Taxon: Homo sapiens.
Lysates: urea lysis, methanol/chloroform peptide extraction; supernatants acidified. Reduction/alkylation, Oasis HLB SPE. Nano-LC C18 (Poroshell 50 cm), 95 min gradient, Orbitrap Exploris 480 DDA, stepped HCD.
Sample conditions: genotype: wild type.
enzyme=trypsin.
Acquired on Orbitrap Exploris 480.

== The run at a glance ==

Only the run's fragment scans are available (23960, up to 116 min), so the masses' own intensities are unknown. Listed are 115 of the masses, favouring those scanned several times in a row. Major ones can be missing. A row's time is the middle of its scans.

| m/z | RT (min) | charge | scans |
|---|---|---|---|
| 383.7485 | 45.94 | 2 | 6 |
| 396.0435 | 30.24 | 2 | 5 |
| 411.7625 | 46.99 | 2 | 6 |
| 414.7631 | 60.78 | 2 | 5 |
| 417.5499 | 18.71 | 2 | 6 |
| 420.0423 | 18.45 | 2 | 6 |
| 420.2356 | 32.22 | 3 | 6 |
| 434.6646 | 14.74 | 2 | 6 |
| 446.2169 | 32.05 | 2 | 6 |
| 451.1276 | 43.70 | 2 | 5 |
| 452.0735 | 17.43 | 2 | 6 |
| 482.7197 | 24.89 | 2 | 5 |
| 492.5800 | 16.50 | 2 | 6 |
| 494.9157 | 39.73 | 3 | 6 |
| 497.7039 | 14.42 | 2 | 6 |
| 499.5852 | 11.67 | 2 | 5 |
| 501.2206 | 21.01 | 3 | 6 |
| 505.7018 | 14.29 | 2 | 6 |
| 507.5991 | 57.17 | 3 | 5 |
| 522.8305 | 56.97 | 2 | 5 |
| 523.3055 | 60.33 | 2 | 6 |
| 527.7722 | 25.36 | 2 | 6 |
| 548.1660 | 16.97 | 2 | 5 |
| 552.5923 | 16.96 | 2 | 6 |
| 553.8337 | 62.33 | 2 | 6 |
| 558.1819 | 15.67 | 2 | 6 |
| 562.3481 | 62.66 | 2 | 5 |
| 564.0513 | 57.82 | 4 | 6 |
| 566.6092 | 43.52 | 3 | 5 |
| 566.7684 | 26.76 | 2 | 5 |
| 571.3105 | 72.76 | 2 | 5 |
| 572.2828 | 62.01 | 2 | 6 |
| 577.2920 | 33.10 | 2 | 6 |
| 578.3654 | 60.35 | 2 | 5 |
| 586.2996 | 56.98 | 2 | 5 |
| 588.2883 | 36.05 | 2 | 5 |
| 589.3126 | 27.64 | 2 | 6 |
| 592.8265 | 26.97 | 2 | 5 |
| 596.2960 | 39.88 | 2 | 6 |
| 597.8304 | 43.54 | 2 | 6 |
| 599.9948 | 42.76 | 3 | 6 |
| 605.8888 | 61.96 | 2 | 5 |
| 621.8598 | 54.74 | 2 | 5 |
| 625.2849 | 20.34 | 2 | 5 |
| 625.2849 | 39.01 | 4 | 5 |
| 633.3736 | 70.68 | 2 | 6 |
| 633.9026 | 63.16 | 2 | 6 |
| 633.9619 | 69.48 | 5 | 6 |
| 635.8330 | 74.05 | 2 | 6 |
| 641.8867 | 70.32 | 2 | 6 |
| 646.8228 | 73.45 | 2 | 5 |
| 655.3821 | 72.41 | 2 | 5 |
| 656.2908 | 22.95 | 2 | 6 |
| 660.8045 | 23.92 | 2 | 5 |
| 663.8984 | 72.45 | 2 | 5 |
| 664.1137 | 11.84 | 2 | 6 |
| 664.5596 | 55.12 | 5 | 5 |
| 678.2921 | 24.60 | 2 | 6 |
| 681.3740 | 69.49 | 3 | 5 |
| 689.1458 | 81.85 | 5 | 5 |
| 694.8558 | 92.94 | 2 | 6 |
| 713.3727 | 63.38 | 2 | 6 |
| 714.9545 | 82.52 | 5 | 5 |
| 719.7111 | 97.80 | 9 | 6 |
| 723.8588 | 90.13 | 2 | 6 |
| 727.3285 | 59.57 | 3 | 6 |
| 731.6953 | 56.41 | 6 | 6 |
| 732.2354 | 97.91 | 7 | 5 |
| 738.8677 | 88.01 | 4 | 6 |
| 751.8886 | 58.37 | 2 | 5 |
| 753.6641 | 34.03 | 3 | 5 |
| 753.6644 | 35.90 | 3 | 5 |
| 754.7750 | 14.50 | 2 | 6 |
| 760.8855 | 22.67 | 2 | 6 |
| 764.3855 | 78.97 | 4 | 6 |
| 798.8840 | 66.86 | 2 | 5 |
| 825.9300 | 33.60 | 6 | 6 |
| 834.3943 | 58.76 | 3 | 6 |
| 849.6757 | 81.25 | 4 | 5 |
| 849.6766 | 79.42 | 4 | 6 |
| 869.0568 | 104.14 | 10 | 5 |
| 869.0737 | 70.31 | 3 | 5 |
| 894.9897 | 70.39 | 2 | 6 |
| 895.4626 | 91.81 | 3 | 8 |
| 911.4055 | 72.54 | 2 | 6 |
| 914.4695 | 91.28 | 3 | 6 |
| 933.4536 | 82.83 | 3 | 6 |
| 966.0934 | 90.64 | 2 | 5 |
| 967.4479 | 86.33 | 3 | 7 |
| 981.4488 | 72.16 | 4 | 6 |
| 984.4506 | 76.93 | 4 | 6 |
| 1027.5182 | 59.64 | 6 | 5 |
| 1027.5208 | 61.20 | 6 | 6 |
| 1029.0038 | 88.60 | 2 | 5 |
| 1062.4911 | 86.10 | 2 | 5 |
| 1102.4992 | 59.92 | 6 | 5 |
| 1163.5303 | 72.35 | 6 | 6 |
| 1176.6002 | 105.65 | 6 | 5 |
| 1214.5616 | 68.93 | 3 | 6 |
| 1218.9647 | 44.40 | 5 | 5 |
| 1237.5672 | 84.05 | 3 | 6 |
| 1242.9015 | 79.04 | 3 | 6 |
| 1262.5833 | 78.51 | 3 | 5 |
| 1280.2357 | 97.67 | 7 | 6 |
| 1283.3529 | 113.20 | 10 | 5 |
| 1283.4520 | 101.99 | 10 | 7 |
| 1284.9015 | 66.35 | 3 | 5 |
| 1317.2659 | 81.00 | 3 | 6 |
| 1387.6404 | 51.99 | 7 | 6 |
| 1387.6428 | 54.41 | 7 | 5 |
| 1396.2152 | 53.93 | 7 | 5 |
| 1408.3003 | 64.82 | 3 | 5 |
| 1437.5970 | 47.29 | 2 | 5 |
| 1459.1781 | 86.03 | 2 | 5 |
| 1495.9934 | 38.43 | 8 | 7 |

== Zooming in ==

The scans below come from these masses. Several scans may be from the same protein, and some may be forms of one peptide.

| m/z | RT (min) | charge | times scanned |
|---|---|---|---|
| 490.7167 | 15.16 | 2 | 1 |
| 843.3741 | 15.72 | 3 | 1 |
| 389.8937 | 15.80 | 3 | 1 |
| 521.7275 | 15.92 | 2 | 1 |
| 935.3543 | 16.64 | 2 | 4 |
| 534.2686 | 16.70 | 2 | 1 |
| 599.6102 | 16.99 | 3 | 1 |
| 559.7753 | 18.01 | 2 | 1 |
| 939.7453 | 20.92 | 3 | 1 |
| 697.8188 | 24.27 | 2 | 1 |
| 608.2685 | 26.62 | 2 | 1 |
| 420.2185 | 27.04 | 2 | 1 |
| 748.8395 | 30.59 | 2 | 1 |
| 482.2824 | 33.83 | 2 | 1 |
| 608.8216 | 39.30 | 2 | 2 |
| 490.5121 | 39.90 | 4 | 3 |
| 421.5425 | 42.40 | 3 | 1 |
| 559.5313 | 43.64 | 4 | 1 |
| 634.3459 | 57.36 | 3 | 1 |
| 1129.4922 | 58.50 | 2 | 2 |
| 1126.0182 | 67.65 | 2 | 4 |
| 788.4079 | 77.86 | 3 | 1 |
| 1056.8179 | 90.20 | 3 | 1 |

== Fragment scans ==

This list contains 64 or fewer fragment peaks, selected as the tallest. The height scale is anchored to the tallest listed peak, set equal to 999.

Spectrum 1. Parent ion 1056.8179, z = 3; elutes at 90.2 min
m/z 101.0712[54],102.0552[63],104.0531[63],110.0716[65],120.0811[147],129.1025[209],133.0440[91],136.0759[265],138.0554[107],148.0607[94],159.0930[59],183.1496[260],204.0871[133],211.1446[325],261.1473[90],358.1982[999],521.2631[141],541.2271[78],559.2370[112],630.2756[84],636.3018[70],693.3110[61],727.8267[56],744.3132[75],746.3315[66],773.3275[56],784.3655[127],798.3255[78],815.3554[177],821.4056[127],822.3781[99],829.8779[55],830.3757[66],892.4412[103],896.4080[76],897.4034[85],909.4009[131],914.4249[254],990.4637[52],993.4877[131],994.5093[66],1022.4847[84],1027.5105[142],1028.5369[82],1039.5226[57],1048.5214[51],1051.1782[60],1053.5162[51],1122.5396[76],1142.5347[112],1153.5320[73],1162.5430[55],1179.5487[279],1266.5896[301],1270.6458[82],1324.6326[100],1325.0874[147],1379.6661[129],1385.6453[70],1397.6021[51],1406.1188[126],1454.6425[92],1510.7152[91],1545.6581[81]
Explained peaks:
358.20  y3+
211.14  PL internal
1266.59  y12+
1179.55  y11+
136.08  imm. Y
183.15  PL-CO internal
914.42  b10+
815.36  b9+
1027.51  b11+
521.26  y4+
993.49  y9+
1379.67  y13+
821.41  y7+
1406.12  b28++
559.24  b6+
1142.53  b12+
892.44  y8+
148.06  y1+
1454.64  b29++
1510.72  y14+
133.04  imm. C(cam)
261.15  y2+
897.40  b10-NH3+
630.28  b7+
1545.66  b16+
798.33  b9-NH3+
541.23  b6-H2O+
896.41  b10-H2O+
1122.54  y10+
744.31  b8+
104.05  imm. M
102.06  imm. E
693.31  y6+
1162.54  y11-NH3+
1397.60  b28-NH3++
Peptide: AEGSDVANAVLDGADC(+57.02)IMLSGETAKGDYPLE (prob. 99%)

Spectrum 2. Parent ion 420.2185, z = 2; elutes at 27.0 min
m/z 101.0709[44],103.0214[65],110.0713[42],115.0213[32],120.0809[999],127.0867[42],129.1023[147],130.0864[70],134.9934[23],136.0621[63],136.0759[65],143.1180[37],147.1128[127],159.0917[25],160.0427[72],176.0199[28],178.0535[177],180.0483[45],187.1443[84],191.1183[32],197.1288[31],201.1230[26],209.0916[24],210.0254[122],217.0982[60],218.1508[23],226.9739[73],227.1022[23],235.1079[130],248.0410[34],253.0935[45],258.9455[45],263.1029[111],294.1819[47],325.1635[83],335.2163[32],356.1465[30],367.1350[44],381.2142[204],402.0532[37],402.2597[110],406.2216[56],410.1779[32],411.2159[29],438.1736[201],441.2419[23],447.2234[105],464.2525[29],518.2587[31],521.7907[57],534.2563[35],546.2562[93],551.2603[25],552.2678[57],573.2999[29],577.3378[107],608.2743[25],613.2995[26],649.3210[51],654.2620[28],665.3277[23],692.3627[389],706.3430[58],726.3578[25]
Explained peaks: no ion series assigned
Peptide: unidentified

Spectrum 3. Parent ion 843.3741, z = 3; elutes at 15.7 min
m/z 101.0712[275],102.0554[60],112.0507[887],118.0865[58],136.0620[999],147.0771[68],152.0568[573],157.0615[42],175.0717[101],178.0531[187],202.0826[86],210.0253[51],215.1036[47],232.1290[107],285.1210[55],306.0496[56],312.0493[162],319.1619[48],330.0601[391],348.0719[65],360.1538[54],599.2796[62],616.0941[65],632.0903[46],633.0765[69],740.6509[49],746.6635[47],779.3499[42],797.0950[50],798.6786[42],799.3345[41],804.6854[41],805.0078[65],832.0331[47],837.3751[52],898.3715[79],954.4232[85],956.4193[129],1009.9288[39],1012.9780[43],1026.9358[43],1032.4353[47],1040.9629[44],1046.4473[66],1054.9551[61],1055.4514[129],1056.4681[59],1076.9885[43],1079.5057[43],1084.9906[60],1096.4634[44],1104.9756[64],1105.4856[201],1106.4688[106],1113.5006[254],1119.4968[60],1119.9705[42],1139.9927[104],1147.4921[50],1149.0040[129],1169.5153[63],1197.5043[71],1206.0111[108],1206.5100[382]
Explained peaks:
101.07  imm. Q
1113.50  y21++
1105.49  b21++
956.42  y17++
1149.00  b22++
1206.01  b23++
232.13  y2+
1139.99  b22-H2O++
175.07  b2+
202.08  GGS internal
1197.50  b23-NH3++
147.08  a2+
1104.98  y21-NH3++
599.28  b7-H2O+
1084.99  y20++
102.06  imm. E
1056.47  y19++
118.09  y1+
285.12  b3-H2O+
360.15  b4+
837.38  prec-H2O+++
1147.49  y10+
319.16  y3+
1032.44  b20-NH3++
215.10  y2-NH3+
1040.96  b20++
1096.46  b21-H2O++
1012.98  y18++
157.06  b2-H2O+
Peptide: SSQGGSLPSEEKGHPQEESEESNV (prob. 90%)

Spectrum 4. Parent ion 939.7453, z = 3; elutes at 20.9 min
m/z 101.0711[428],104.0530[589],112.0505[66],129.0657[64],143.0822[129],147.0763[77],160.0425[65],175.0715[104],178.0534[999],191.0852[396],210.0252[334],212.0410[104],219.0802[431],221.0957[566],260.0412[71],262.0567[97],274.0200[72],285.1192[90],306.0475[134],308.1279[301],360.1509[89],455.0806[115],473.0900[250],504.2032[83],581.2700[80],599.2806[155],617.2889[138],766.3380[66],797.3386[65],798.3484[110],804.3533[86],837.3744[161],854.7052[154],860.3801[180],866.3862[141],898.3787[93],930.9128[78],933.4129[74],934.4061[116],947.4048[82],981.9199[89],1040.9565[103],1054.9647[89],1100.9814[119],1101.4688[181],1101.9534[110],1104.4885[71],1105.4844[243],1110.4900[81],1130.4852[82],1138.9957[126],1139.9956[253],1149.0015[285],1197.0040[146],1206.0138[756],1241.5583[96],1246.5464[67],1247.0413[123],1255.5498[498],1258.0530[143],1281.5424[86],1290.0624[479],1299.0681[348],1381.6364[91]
Relative to scan 3, this peptide measures about 289.11 Da heavier. Recurring here: scan 3's b2+, b4+, b20++, b21++, b22++ and b23++. Shifted by that mass, divided by the ion's charge: scan 3's y21++ to 1258.05 (y24++ here).
Explained peaks:
1206.01  b23++
104.05  imm. M
221.10  y2+
1255.55  b24++
1290.06  b25-H2O++
219.08  SM internal
101.07  imm. Q
191.09  SM-CO internal
1299.07  b25++
308.13  y3+
1149.00  b22++
1140.00  b22-H2O++
1105.48  b21++
599.28  b7-H2O+
1197.00  b23-H2O++
1258.05  y24++
617.29  b7+
1247.04  b24-NH3++
175.07  b2+
1040.96  b20++
1381.64  b14+
285.12  b3-H2O+
360.15  b4+
504.20  b6+
147.08  a2+
1246.55  b24-H2O++
Peptide: SSQGGSLPSEEKGHPQEESEESNVSMA (prob. 90%)

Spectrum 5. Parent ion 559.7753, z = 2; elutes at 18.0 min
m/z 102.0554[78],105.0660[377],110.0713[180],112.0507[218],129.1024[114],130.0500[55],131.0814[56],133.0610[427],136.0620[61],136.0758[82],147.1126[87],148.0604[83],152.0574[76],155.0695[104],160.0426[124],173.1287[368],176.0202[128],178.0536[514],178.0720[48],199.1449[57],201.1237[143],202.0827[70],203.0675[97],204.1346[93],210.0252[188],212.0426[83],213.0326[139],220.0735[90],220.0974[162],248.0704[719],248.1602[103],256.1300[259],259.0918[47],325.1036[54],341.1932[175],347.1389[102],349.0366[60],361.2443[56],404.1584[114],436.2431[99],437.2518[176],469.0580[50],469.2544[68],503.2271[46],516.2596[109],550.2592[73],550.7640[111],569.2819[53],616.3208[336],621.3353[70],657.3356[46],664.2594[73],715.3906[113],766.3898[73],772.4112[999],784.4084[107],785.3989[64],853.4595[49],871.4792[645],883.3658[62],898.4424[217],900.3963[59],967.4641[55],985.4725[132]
Explained peaks:
772.41  y7+
248.07  b2+
871.48  y8+
616.32  y5+
110.07  imm. H
341.19  y3+
404.16  b4+
129.10  y1-H2O+
715.39  y6+
550.76  prec-H2O++
516.26  y9++
347.14  b3+
436.24  y8++
204.13  y2+
220.07  a2+
147.11  y1+
469.25  y4+
503.23  b5+
Peptide: SC(+57.02)VGVFQHGK (prob. 99%)

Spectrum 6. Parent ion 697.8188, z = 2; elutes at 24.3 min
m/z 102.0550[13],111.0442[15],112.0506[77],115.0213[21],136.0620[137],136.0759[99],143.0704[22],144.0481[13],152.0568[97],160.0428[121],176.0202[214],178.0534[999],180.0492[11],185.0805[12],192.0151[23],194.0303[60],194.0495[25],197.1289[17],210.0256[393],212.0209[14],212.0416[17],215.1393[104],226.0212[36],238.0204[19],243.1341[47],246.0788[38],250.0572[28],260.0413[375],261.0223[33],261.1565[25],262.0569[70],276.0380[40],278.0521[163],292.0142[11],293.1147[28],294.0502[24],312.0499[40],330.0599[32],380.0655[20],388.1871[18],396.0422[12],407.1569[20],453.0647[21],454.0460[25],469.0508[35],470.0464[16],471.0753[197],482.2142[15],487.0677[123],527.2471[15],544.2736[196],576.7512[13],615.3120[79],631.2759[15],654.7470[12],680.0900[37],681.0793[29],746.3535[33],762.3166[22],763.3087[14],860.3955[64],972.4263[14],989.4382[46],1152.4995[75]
Explained peaks:
544.27  y5+
215.14  a2+
136.08  imm. Y
615.31  y6+
1152.50  y10+
860.40  y8+
243.13  b2+
989.44  y9+
746.35  y7+
261.16  y2+
762.32  b6-H2O+
388.19  b3-H2O+
631.28  b5-H2O+
527.25  y5-NH3+
102.06  a1+
576.75  y10++
Peptide: EIYENMAPGENK (prob. 99%)

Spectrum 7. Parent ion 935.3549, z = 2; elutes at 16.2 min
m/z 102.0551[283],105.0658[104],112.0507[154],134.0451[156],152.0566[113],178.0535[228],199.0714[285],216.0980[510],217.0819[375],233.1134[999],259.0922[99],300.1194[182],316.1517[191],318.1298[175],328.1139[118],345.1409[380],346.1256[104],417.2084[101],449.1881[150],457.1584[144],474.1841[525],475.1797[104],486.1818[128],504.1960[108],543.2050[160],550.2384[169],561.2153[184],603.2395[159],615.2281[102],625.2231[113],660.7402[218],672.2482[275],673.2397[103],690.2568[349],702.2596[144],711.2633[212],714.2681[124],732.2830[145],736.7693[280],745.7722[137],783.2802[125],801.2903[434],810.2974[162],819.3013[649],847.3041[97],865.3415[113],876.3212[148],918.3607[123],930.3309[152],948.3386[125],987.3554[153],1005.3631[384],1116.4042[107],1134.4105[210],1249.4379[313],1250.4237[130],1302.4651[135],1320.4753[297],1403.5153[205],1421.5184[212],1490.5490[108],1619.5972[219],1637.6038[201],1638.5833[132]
Explained peaks:
233.11  y2+
819.30  b7+
474.18  b4+
216.10  b2+
801.29  b7-H2O+
1005.36  b9+
345.14  b3+
217.08  ES internal
690.26  b6+
1249.44  b11+
1320.48  b12+
199.07  b2-NH3+
102.06  imm. E
672.25  b6-H2O+
1619.60  b15-H2O+
1421.52  b13+
1134.41  b10+
1403.52  b13-H2O+
1637.60  b15+
316.15  SEV internal
561.22  b5+
300.12  TSE-H2O internal
318.13  TSE internal
550.24  y5+
543.21  b5-H2O+
134.05  y1+
987.36  b9-H2O+
449.19  y4+
876.32  b8+
457.16  b4-NH3+
1302.47  b12-H2O+
328.11  b3-NH3+
865.34  y8+
1490.55  b14-H2O+
1116.40  b10-H2O+
346.13  EES internal
259.09  EE internal
Peptide: SQEESEEGEEDATSEVD (prob. 99%)

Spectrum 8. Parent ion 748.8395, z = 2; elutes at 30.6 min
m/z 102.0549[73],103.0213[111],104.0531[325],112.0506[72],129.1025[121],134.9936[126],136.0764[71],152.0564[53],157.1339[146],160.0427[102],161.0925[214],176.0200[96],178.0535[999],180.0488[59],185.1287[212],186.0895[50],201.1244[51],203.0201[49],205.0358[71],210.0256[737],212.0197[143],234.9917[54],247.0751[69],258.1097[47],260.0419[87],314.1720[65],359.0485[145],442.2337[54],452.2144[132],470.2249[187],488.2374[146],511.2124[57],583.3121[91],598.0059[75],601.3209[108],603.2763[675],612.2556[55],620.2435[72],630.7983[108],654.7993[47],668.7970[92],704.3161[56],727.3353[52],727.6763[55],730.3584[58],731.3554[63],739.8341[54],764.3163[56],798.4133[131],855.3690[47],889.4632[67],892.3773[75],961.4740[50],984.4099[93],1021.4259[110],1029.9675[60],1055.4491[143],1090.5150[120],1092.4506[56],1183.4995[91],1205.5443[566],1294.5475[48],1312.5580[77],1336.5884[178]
Explained peaks:
603.28  b10++
1205.54  b10+
104.05  imm. M
161.09  y2+
185.13  b2+
1336.59  b11+
157.13  a2+
1055.45  y9+
798.41  b7+
1090.52  b9+
984.41  y8+
668.80  b11++
1183.50  y10+
1312.56  y11+
102.05  imm. E
136.08  imm. Y
247.08  DM internal
314.17  b3+
704.32  b12++
739.83  prec-H2O++
442.23  b4+
961.47  b8+
1294.55  y11-H2O+
855.37  y7+
258.11  EQ internal
Peptide: LAEQAERYEDMAA (prob. 99%)

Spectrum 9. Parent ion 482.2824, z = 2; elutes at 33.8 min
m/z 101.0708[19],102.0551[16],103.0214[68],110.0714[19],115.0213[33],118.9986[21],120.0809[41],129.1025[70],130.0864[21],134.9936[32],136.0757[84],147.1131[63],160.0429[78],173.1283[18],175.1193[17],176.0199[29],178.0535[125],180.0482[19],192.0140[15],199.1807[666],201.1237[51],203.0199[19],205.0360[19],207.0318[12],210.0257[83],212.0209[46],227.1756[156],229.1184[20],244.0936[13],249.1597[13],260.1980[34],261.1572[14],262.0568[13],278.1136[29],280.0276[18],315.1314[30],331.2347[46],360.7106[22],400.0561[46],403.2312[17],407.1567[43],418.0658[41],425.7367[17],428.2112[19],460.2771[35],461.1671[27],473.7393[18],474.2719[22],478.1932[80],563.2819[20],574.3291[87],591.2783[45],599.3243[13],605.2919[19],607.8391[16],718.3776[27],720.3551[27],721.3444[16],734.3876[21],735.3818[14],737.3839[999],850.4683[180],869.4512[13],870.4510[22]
Explained peaks:
737.38  y6+
199.18  a2+
850.47  y7+
227.18  b2+
136.08  imm. Y
478.19  YNEA internal
129.10  y1-H2O+
147.11  y1+
331.23  y3+
407.16  YNE internal
460.28  y4+
260.20  y2+
315.13  NEA internal
278.11  YN internal
720.36  y6-NH3+
130.09  y1-NH3+
428.21  NEAL internal
425.74  y7++
102.06  imm. E
244.09  NE internal
Peptide: LIYNEALK (prob. 99%)

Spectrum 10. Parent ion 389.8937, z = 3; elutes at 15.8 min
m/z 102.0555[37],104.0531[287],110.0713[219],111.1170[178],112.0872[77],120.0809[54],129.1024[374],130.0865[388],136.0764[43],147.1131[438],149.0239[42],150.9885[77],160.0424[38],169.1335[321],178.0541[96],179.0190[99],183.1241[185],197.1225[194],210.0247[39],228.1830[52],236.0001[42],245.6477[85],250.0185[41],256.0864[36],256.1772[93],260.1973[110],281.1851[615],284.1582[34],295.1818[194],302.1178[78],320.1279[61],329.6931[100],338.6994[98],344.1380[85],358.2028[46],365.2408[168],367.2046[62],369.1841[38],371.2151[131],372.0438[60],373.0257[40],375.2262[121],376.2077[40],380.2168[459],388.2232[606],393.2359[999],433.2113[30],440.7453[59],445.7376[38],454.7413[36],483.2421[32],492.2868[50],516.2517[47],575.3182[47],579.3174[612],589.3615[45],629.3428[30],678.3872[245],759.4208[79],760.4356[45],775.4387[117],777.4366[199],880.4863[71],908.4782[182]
Explained peaks:
393.24  b3+
579.32  y5+
388.22  y7++
380.22  b7-H2O++
147.11  y1+
130.09  y1-NH3+
129.10  y1-H2O+
104.05  imm. M
678.39  y6+
110.07  imm. H
777.44  b7+
197.12  b3++
295.18  b5++
908.48  b8+
365.24  a3+
375.23  b3-H2O+
775.44  y7+
260.20  y2+
329.69  b6-H2O++
338.70  b6++
256.18  b2+
245.65  b4++
759.42  b7-H2O+
302.12  STM-H2O internal
112.09  imm. R-NH3
880.49  a8+
320.13  STM internal
120.08  b2-NH3++
228.18  a2+
492.29  y4+
516.25  PVSTM internal
589.36  b5+
376.21  b3-NH3+
445.74  b8-H2O++
454.74  b8++
284.16  PVS internal
433.21  STMI internal
Peptide: RVHPVSTMIK (prob. 99%)

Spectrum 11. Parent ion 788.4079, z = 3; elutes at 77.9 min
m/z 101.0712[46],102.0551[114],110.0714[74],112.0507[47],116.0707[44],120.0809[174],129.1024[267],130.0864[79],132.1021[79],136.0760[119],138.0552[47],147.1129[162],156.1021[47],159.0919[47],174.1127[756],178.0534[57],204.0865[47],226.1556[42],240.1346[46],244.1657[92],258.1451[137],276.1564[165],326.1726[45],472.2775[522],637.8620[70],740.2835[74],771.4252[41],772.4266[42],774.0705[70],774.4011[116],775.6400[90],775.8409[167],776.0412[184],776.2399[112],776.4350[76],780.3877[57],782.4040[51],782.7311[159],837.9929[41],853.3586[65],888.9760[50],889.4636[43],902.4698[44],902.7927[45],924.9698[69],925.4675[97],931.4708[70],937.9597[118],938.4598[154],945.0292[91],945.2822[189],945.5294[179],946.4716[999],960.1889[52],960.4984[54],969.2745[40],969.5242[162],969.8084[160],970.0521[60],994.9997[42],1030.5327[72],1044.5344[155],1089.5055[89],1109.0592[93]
Explained peaks: no ion series assigned
Peptide: none found

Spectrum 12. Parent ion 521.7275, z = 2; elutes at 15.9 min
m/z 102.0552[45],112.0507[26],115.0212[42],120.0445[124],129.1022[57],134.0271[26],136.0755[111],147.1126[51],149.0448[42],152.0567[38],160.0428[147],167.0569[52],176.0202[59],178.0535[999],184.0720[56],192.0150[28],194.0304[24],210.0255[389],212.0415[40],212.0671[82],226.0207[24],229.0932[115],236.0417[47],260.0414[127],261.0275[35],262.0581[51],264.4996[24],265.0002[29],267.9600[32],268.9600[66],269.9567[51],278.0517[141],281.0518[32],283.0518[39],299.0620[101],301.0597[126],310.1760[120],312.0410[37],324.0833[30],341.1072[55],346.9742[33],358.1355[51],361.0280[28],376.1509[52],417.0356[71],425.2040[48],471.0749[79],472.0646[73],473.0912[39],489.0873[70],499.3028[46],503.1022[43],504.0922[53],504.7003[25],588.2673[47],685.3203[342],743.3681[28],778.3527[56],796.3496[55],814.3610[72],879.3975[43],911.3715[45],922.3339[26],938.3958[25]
Explained peaks:
685.32  y5+
310.18  y2+
229.09  b2+
136.08  imm. Y
212.07  b2-NH3+
814.36  y6+
129.10  y1-H2O+
341.11  b3-NH3+
796.35  y6-H2O+
376.15  PYD internal
147.11  y1+
358.14  b3+
425.20  y3+
588.27  y4+
102.06  imm. E
911.37  y7-NH3+
Peptide: NNEPYDYK (prob. 99%)

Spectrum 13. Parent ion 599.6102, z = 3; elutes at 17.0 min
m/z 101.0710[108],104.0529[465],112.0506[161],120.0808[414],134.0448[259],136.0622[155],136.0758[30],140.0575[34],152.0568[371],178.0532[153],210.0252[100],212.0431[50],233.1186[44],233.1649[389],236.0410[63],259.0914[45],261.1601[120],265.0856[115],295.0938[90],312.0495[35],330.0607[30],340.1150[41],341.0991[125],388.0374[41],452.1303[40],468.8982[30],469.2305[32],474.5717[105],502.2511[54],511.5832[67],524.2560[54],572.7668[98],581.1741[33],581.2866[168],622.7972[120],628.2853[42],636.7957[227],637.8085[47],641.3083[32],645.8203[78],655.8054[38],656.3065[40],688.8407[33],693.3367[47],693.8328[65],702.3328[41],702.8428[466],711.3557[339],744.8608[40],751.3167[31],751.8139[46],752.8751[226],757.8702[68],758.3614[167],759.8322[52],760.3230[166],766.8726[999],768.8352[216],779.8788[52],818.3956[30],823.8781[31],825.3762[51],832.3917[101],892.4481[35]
Explained peaks:
766.87  b13++
702.84  b12++
104.05  imm. M
120.08  imm. F
233.16  a2+
134.04  y1+
768.84  y13++
758.36  b13-NH3++
760.32  y13-NH3++
261.16  b2+
265.09  y2+
101.07  imm. Q
832.39  b14++
645.82  b11++
757.87  b13-H2O++
693.83  b12-H2O++
759.83  y13-H2O++
825.38  y14++
641.31  b6+
823.88  b14-NH3++
Peptide: FLGEGHHRVQENQMD (prob. 99%)

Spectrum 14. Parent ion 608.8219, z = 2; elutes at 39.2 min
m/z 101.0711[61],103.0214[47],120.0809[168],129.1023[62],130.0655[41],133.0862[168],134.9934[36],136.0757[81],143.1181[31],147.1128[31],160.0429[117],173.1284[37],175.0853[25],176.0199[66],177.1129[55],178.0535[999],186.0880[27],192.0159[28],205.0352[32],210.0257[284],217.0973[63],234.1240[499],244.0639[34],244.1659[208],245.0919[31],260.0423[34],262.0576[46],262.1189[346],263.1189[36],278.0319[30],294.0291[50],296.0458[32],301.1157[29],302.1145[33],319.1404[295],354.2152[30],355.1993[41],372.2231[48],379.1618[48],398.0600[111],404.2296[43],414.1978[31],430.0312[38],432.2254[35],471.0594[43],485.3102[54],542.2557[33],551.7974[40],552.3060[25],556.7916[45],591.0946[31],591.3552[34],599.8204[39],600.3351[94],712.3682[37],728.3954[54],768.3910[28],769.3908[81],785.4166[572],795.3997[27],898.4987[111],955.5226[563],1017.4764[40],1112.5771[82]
Explained peaks:
785.42  y7+
955.52  y9+
234.12  a2+
262.12  b2+
319.14  b3+
244.17  y2+
120.08  imm. F
898.50  y8+
600.34  y5+
129.10  y1-H2O+
101.07  imm. Q
485.31  y4+
728.40  y6+
372.22  y3+
404.23  a4+
355.20  y3-NH3+
551.80  y10++
599.82  prec-H2O++
432.23  b4+
302.11  b3-NH3+
147.11  y1+
245.09  b2-NH3+
414.20  IGQD internal
354.22  y3-H2O+
301.12  GQD internal
768.39  y7-NH3+
186.09  GQ internal
Peptide: NFGIGQDIQPK (prob. 99%)

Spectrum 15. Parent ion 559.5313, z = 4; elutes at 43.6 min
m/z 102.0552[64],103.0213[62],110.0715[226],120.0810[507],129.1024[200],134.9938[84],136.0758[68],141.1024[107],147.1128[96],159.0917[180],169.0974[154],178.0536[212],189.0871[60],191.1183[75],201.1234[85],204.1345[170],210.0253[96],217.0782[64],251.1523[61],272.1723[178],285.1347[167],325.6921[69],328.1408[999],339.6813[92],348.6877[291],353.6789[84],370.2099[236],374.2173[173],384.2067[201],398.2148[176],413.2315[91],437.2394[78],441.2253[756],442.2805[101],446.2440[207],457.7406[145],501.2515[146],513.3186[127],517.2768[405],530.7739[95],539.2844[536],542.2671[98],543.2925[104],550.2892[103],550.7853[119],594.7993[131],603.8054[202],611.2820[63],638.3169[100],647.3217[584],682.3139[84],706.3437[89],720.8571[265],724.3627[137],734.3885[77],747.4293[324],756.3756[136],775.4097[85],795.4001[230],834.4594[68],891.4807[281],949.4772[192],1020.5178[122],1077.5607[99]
Explained peaks:
647.32  y12++
539.28  y10++
120.08  imm. F
747.43  y7+
891.48  y9+
720.86  y13++
795.40  b7+
110.07  imm. H
446.24  y9++
603.81  y11++
159.09  imm. W
272.17  y2+
374.22  y7++
724.36  b6+
756.38  y14++
594.80  y11-H2O++
513.32  y5+
442.28  y4+
638.32  y12-H2O++
1077.56  y10+
530.77  y10-NH3++
353.68  b6-H2O++
437.24  y9-H2O++
325.69  y6++
834.46  y8+
102.06  imm. E
611.28  b5+
Peptide: HKEDTLAFSEWGSPHAAVPR (prob. 99%)

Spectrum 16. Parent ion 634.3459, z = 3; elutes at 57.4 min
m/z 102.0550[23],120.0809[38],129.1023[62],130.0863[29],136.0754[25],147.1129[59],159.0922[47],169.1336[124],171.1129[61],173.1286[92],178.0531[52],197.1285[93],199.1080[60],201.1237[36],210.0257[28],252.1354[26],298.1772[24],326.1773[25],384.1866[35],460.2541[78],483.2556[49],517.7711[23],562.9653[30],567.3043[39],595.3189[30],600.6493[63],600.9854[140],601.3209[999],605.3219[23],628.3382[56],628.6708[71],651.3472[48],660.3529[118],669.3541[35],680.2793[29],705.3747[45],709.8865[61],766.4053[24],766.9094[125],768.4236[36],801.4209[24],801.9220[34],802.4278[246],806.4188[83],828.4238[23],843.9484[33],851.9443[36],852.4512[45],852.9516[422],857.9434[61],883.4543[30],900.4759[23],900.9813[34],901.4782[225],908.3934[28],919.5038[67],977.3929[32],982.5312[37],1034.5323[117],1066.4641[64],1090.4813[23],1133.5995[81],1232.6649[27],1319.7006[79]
Explained peaks:
601.32  y16+++
852.95  y15++
802.43  y14++
901.48  y16++
766.91  y13++
169.13  a2+
660.35  y11++
1034.53  y8+
197.13  b2+
806.42  y6+
1133.60  y9+
1319.70  y11+
460.25  y7++
628.67  prec-NH3+++
919.50  y7+
129.10  y1-H2O+
171.11  PT-CO internal
709.89  y12++
199.11  PT internal
147.11  y1+
628.34  prec-H2O+++
483.26  b5+
651.35  b7-H2O+
705.37  y5+
567.30  y9++
982.53  b10+
768.42  b8+
384.19  PTAN internal
669.35  b7+
843.95  y15-H2O++
130.09  y1-NH3+
1232.66  y10+
298.18  b3+
102.06  imm. E
517.77  y8++
Peptide: VPTANVSVVDLTC(+57.02)RLEK (prob. 99%)

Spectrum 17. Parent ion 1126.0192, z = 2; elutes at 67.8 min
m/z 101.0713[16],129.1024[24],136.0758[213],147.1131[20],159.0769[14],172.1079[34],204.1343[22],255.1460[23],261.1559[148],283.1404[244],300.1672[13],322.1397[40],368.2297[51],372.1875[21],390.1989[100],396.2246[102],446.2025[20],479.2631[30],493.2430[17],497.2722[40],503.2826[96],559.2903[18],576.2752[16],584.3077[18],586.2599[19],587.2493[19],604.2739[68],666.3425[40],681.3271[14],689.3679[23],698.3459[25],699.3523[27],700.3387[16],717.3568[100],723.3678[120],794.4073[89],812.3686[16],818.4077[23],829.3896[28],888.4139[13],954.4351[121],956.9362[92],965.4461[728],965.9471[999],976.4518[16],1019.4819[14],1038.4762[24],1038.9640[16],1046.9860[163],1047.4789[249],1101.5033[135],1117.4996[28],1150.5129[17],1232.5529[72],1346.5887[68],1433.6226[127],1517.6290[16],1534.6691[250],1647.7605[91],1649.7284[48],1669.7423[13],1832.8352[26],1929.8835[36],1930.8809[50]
Explained peaks:
965.95  y18++ isotope
965.45  y18++
1534.67  y14+
1047.48  y19++ isotope
283.14  PGQ internal
136.08  imm. Y
1046.99  y19++
261.16  y3+
1101.50  y10+
1433.62  y13+
954.44  y9+
723.37  y7+
396.22  PGQI internal
717.36  b7+
390.20  y4+
503.28  y5+
956.94  y18-NH3++
1647.76  y15+
794.41  y8+
1232.55  y11+
604.27  b6+
1346.59  y12+
1930.88  y18+ isotope
666.34  y6+
497.27  PGQIT internal
322.14  b3+
1929.88  y18+
1117.50  prec-NH3++
699.35  b7-H2O+
1832.84  y17+
129.10  y1-H2O+
818.41  b8+
204.13  y2+
372.19  y4-H2O+
147.11  y1+
446.20  YPGQ internal
586.26  b6-H2O+
587.25  b6-NH3+
584.31  PGQITS internal
1150.51  b11+
101.07  imm. Q
1517.63  y14-NH3+
576.28  a6+
159.08  b2+
1019.48  b10+
888.41  y16++
Peptide: SAYPGQITSNMFC(+57.02)AGYLEGGK (prob. 99%)

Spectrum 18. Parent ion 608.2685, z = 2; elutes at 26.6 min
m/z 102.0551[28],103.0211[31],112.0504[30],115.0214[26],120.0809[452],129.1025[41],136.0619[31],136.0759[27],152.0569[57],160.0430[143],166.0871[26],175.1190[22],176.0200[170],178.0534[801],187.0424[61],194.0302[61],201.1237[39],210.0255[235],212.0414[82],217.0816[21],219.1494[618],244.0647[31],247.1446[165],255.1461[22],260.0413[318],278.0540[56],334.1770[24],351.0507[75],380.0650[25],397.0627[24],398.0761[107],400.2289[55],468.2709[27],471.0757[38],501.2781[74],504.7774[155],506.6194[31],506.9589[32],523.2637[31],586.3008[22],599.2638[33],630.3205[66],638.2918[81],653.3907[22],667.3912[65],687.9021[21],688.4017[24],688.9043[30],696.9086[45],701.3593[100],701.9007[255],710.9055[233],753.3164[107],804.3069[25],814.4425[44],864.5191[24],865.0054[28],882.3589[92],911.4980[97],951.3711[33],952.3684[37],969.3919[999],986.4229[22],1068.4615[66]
Explained peaks:
969.39  y8+
219.15  a2+
120.08  imm. F
247.14  b2+
753.32  y6+
882.36  y7+
638.29  y5+
1068.46  y9+
952.37  y8-NH3+
599.26  prec-H2O++
523.26  y4+
102.06  imm. E
166.09  y1+
334.18  b3+
217.08  SE internal
Peptide: FVSEDDRNSF (prob. 99%)

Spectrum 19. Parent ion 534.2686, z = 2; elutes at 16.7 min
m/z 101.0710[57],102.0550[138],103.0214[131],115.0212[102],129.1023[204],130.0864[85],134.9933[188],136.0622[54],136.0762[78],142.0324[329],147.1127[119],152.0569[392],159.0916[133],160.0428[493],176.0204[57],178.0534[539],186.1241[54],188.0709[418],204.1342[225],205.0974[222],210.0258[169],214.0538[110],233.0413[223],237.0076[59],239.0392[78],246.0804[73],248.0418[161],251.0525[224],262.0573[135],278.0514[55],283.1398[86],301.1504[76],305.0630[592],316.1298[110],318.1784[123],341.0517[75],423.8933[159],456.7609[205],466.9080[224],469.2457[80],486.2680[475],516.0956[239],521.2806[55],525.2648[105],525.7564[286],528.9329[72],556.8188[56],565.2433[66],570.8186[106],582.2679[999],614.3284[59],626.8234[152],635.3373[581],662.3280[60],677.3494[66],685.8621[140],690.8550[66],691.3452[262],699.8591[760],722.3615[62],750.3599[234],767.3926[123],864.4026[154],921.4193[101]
Explained peaks:
582.27  b4+
486.27  y5+
525.76  prec-NH3++
750.36  b6+
204.13  y2+
129.10  y1-H2O+
864.40  b7+
318.18  y3+
147.11  y1+
525.26  prec-H2O++
921.42  b8+
283.14  PAN internal
130.09  y1-NH3+
469.25  y5-NH3+
136.08  imm. Y
301.15  y6++
565.24  b4-NH3+
722.36  a6+
186.12  y2-H2O+
Peptide: RYFDPANGK (prob. 99%)

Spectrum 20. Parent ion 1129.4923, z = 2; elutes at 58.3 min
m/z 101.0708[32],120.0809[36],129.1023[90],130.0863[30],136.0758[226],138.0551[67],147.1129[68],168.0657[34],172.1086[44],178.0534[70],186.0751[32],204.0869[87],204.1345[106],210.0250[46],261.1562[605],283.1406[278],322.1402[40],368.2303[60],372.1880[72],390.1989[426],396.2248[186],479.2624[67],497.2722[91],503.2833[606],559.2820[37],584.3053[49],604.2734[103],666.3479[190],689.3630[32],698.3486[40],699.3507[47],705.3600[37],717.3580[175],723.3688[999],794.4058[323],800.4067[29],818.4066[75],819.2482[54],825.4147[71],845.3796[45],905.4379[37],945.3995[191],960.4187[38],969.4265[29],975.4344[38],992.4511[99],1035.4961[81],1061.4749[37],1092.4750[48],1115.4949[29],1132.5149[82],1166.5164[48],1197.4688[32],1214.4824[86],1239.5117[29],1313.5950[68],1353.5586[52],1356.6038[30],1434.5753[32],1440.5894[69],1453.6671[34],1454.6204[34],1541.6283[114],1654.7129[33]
Compared with scan 17, the neutral mass is about 6.95 Da heavier. Shared peaks include that scan's y1+, y2+, y3+, y4+, y5+, y6+, y7+ and y8+. Moved by the same mass: scan 17's y11+ to 1239.51, y12+ to 1353.56, y13+ to 1440.59, y14+ to 1541.63, y15+ to 1654.71.
Explained peaks:
723.37  y7+
503.28  y5+
261.16  y3+
390.20  y4+
794.41  y8+
283.14  PGQ internal
136.08  imm. Y
945.40  y9+
666.35  y6+
396.22  PGQI internal
717.36  b7+
1541.63  y14+
204.13  y2+
604.27  b6+
497.27  PGQIT internal
129.10  y1-H2O+
818.41  b8+
372.19  y4-H2O+
1440.59  y13+
1313.60  b12+
147.11  y1+
1353.56  y12+
584.31  PGQITS internal
1092.48  y10+
1166.52  b11+
699.35  b7-H2O+
322.14  b3+
960.42  y18-NH3++
905.44  b9+
705.36  y7-H2O+
120.08  imm. F
1654.71  y15+
101.07  imm. Q
689.36  a7+
130.09  y1-NH3+
1239.51  y11+
Peptide: SAYPGQITSNM(+15.99)FC(+47.98)AGYLEGGK (prob. 90%)

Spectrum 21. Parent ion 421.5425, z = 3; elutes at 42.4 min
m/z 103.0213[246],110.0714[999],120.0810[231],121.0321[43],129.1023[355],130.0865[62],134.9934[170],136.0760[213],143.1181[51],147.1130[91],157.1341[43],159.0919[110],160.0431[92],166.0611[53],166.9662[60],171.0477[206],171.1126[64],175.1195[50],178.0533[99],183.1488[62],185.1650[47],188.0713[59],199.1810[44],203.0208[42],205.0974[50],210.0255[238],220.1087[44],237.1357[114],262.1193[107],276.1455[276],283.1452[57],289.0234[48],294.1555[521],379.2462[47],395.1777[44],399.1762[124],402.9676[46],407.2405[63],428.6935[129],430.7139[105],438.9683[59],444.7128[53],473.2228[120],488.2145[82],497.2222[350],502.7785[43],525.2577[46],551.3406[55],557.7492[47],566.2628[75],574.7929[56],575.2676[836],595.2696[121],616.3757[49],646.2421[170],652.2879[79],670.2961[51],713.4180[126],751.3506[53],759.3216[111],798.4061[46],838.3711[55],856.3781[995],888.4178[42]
Explained peaks:
110.07  imm. H
856.38  y7+
575.27  y10++
294.16  GVH internal
497.22  y8++
646.24  y5+
428.69  y7++
399.18  y3+
595.27  PLSC(+57.02)H internal
237.14  VH internal
759.32  y6+
159.09  imm. W
262.12  y2+
488.21  y8-H2O++
652.29  PLSC(+57.02)HG internal
566.26  y10-H2O++
171.11  b2+
407.24  b4+
838.37  y7-H2O+
143.12  a2+
205.10  y1+
379.25  a4+
Peptide: LGVHPLSC(+57.02)HGW (prob. 99%)

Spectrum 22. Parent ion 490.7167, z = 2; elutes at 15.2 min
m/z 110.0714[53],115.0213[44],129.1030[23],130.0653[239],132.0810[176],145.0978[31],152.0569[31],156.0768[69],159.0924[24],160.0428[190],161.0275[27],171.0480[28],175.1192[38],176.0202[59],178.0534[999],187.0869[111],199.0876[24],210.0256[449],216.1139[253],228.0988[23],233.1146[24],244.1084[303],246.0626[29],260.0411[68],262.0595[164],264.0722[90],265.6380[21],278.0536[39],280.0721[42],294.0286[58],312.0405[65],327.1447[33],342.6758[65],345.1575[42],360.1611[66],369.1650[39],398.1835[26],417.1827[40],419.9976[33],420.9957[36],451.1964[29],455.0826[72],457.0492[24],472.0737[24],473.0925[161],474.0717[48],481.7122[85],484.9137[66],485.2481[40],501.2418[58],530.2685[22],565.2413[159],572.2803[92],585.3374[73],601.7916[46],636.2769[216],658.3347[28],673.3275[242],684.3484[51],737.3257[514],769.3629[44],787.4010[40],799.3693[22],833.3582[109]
Explained peaks:
737.33  y6+
244.11  b2+
216.11  a2+
673.33  y6-CH4SO+
636.28  y5+
565.24  y4+
572.28  y5-CH4SO+
481.71  prec-H2O++
360.16  y6-H2O++
501.24  y4-CH4SO+
345.16  b3+
369.17  y6++
175.12  y1+
327.14  b3-H2O+
451.20  y3+
398.18  b4-H2O+
159.09  imm. W
Peptide: GWTANM(+15.99)ER (prob. 99%)

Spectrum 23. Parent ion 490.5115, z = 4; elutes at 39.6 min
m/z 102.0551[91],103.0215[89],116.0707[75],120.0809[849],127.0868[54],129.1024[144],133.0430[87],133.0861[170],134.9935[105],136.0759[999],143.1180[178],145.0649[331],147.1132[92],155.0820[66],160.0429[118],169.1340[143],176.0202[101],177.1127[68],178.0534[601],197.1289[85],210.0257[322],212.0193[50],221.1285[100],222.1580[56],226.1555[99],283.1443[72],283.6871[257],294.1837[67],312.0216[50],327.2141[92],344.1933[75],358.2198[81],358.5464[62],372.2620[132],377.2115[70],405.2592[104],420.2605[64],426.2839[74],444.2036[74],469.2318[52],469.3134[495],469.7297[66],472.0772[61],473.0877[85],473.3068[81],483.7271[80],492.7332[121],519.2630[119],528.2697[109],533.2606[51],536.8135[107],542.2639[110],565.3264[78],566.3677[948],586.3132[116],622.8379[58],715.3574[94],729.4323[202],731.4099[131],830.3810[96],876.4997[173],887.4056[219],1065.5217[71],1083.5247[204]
Explained peaks:
136.08  imm. Y
566.37  y5+
120.08  imm. F
469.31  y4+
283.69  y5++
887.41  b8+
1083.52  b10+
729.43  y6+
143.12  a2+
876.50  y7+
129.10  y1-H2O+
169.13  PV-CO internal
372.26  y3+
492.73  b9++
586.31  b5+
542.26  b10++
536.81  y9++
226.16  PK internal
830.38  b7+
715.36  b6+
147.11  y1+
327.21  b3+
102.06  imm. E
133.04  imm. C(cam)
197.13  PV internal
483.73  b9-H2O++
565.33  y10++
426.28  b4+
444.20  b8++
1065.52  b10-H2O+
155.08  GP internal
420.26  PPPK internal
622.84  y11++
127.09  GP-CO internal
533.26  b10-H2O++
Peptide: GLRVC(+57.02)EDGPVFYPPPKK (prob. 99%)

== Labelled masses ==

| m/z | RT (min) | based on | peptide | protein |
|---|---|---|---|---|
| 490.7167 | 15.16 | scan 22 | GWTANM(+15.99)ER | HSP90AB1 (or a close relative) |
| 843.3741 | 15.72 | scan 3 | SSQGGSLPSEEKGHPQEESEESNV | CHGB |
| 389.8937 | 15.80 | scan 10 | RVHPVSTMIK | LDHA |
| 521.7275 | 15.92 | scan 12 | NNEPYDYK | KYAT3 |
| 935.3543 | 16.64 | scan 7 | SQEESEEGEEDATSEVD | CHGB |
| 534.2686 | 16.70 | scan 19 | RYFDPANGK | EEF2 |
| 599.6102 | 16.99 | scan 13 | FLGEGHHRVQENQMD | CHGB |
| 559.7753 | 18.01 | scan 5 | SC(+57.02)VGVFQHGK | HSPA8 (or a close relative) |
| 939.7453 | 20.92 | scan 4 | SSQGGSLPSEEKGHPQEESEESNVSMA | CHGB |
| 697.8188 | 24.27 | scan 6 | EIYENMAPGENK | PSMD2 |
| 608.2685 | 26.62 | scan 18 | FVSEDDRNSF | HSPA4 |
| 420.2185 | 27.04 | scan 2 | unlabelled | - |
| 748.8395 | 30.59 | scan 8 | LAEQAERYEDMAA | SFN |
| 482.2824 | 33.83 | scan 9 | LIYNEALK | S100A6 |
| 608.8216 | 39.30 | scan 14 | NFGIGQDIQPK | RPL7A |
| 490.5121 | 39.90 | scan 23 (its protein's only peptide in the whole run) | GLRVC(+57.02)EDGPVFYPPPKK | RNASET2 (rests on one peptide) |
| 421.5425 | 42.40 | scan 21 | LGVHPLSC(+57.02)HGW | LDHA |
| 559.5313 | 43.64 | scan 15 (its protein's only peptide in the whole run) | HKEDTLAFSEWGSPHAAVPR | PPY (rests on one peptide) |
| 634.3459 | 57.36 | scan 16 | VPTANVSVVDLTC(+57.02)RLEK | GAPDH |
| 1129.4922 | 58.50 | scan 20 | SAYPGQITSNM(+15.99)FC(+47.98)AGYLEGGK | PRSS1 of Bos taurus, a contaminant |
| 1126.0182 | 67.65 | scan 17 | SAYPGQITSNMFC(+57.02)AGYLEGGK | PRSS1 of Bos taurus, a contaminant |
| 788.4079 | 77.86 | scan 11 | unlabelled | - |
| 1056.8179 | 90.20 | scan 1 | AEGSDVANAVLDGADC(+57.02)IMLSGETAKGDYPLE | PKM |

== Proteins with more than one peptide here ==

- Scans 3, 4, 7 and 13: 4 peptides of Secretogranin-1 (CHGB, P05060). These scans cover residues 259-275, 293-319 and 440-454 of its 677 residues.
- Scans 10 and 21: 2 peptides of L-lactate dehydrogenase A chain (LDHA, P00338). These scans cover residues 178-188 and 269-278 of its 332 residues.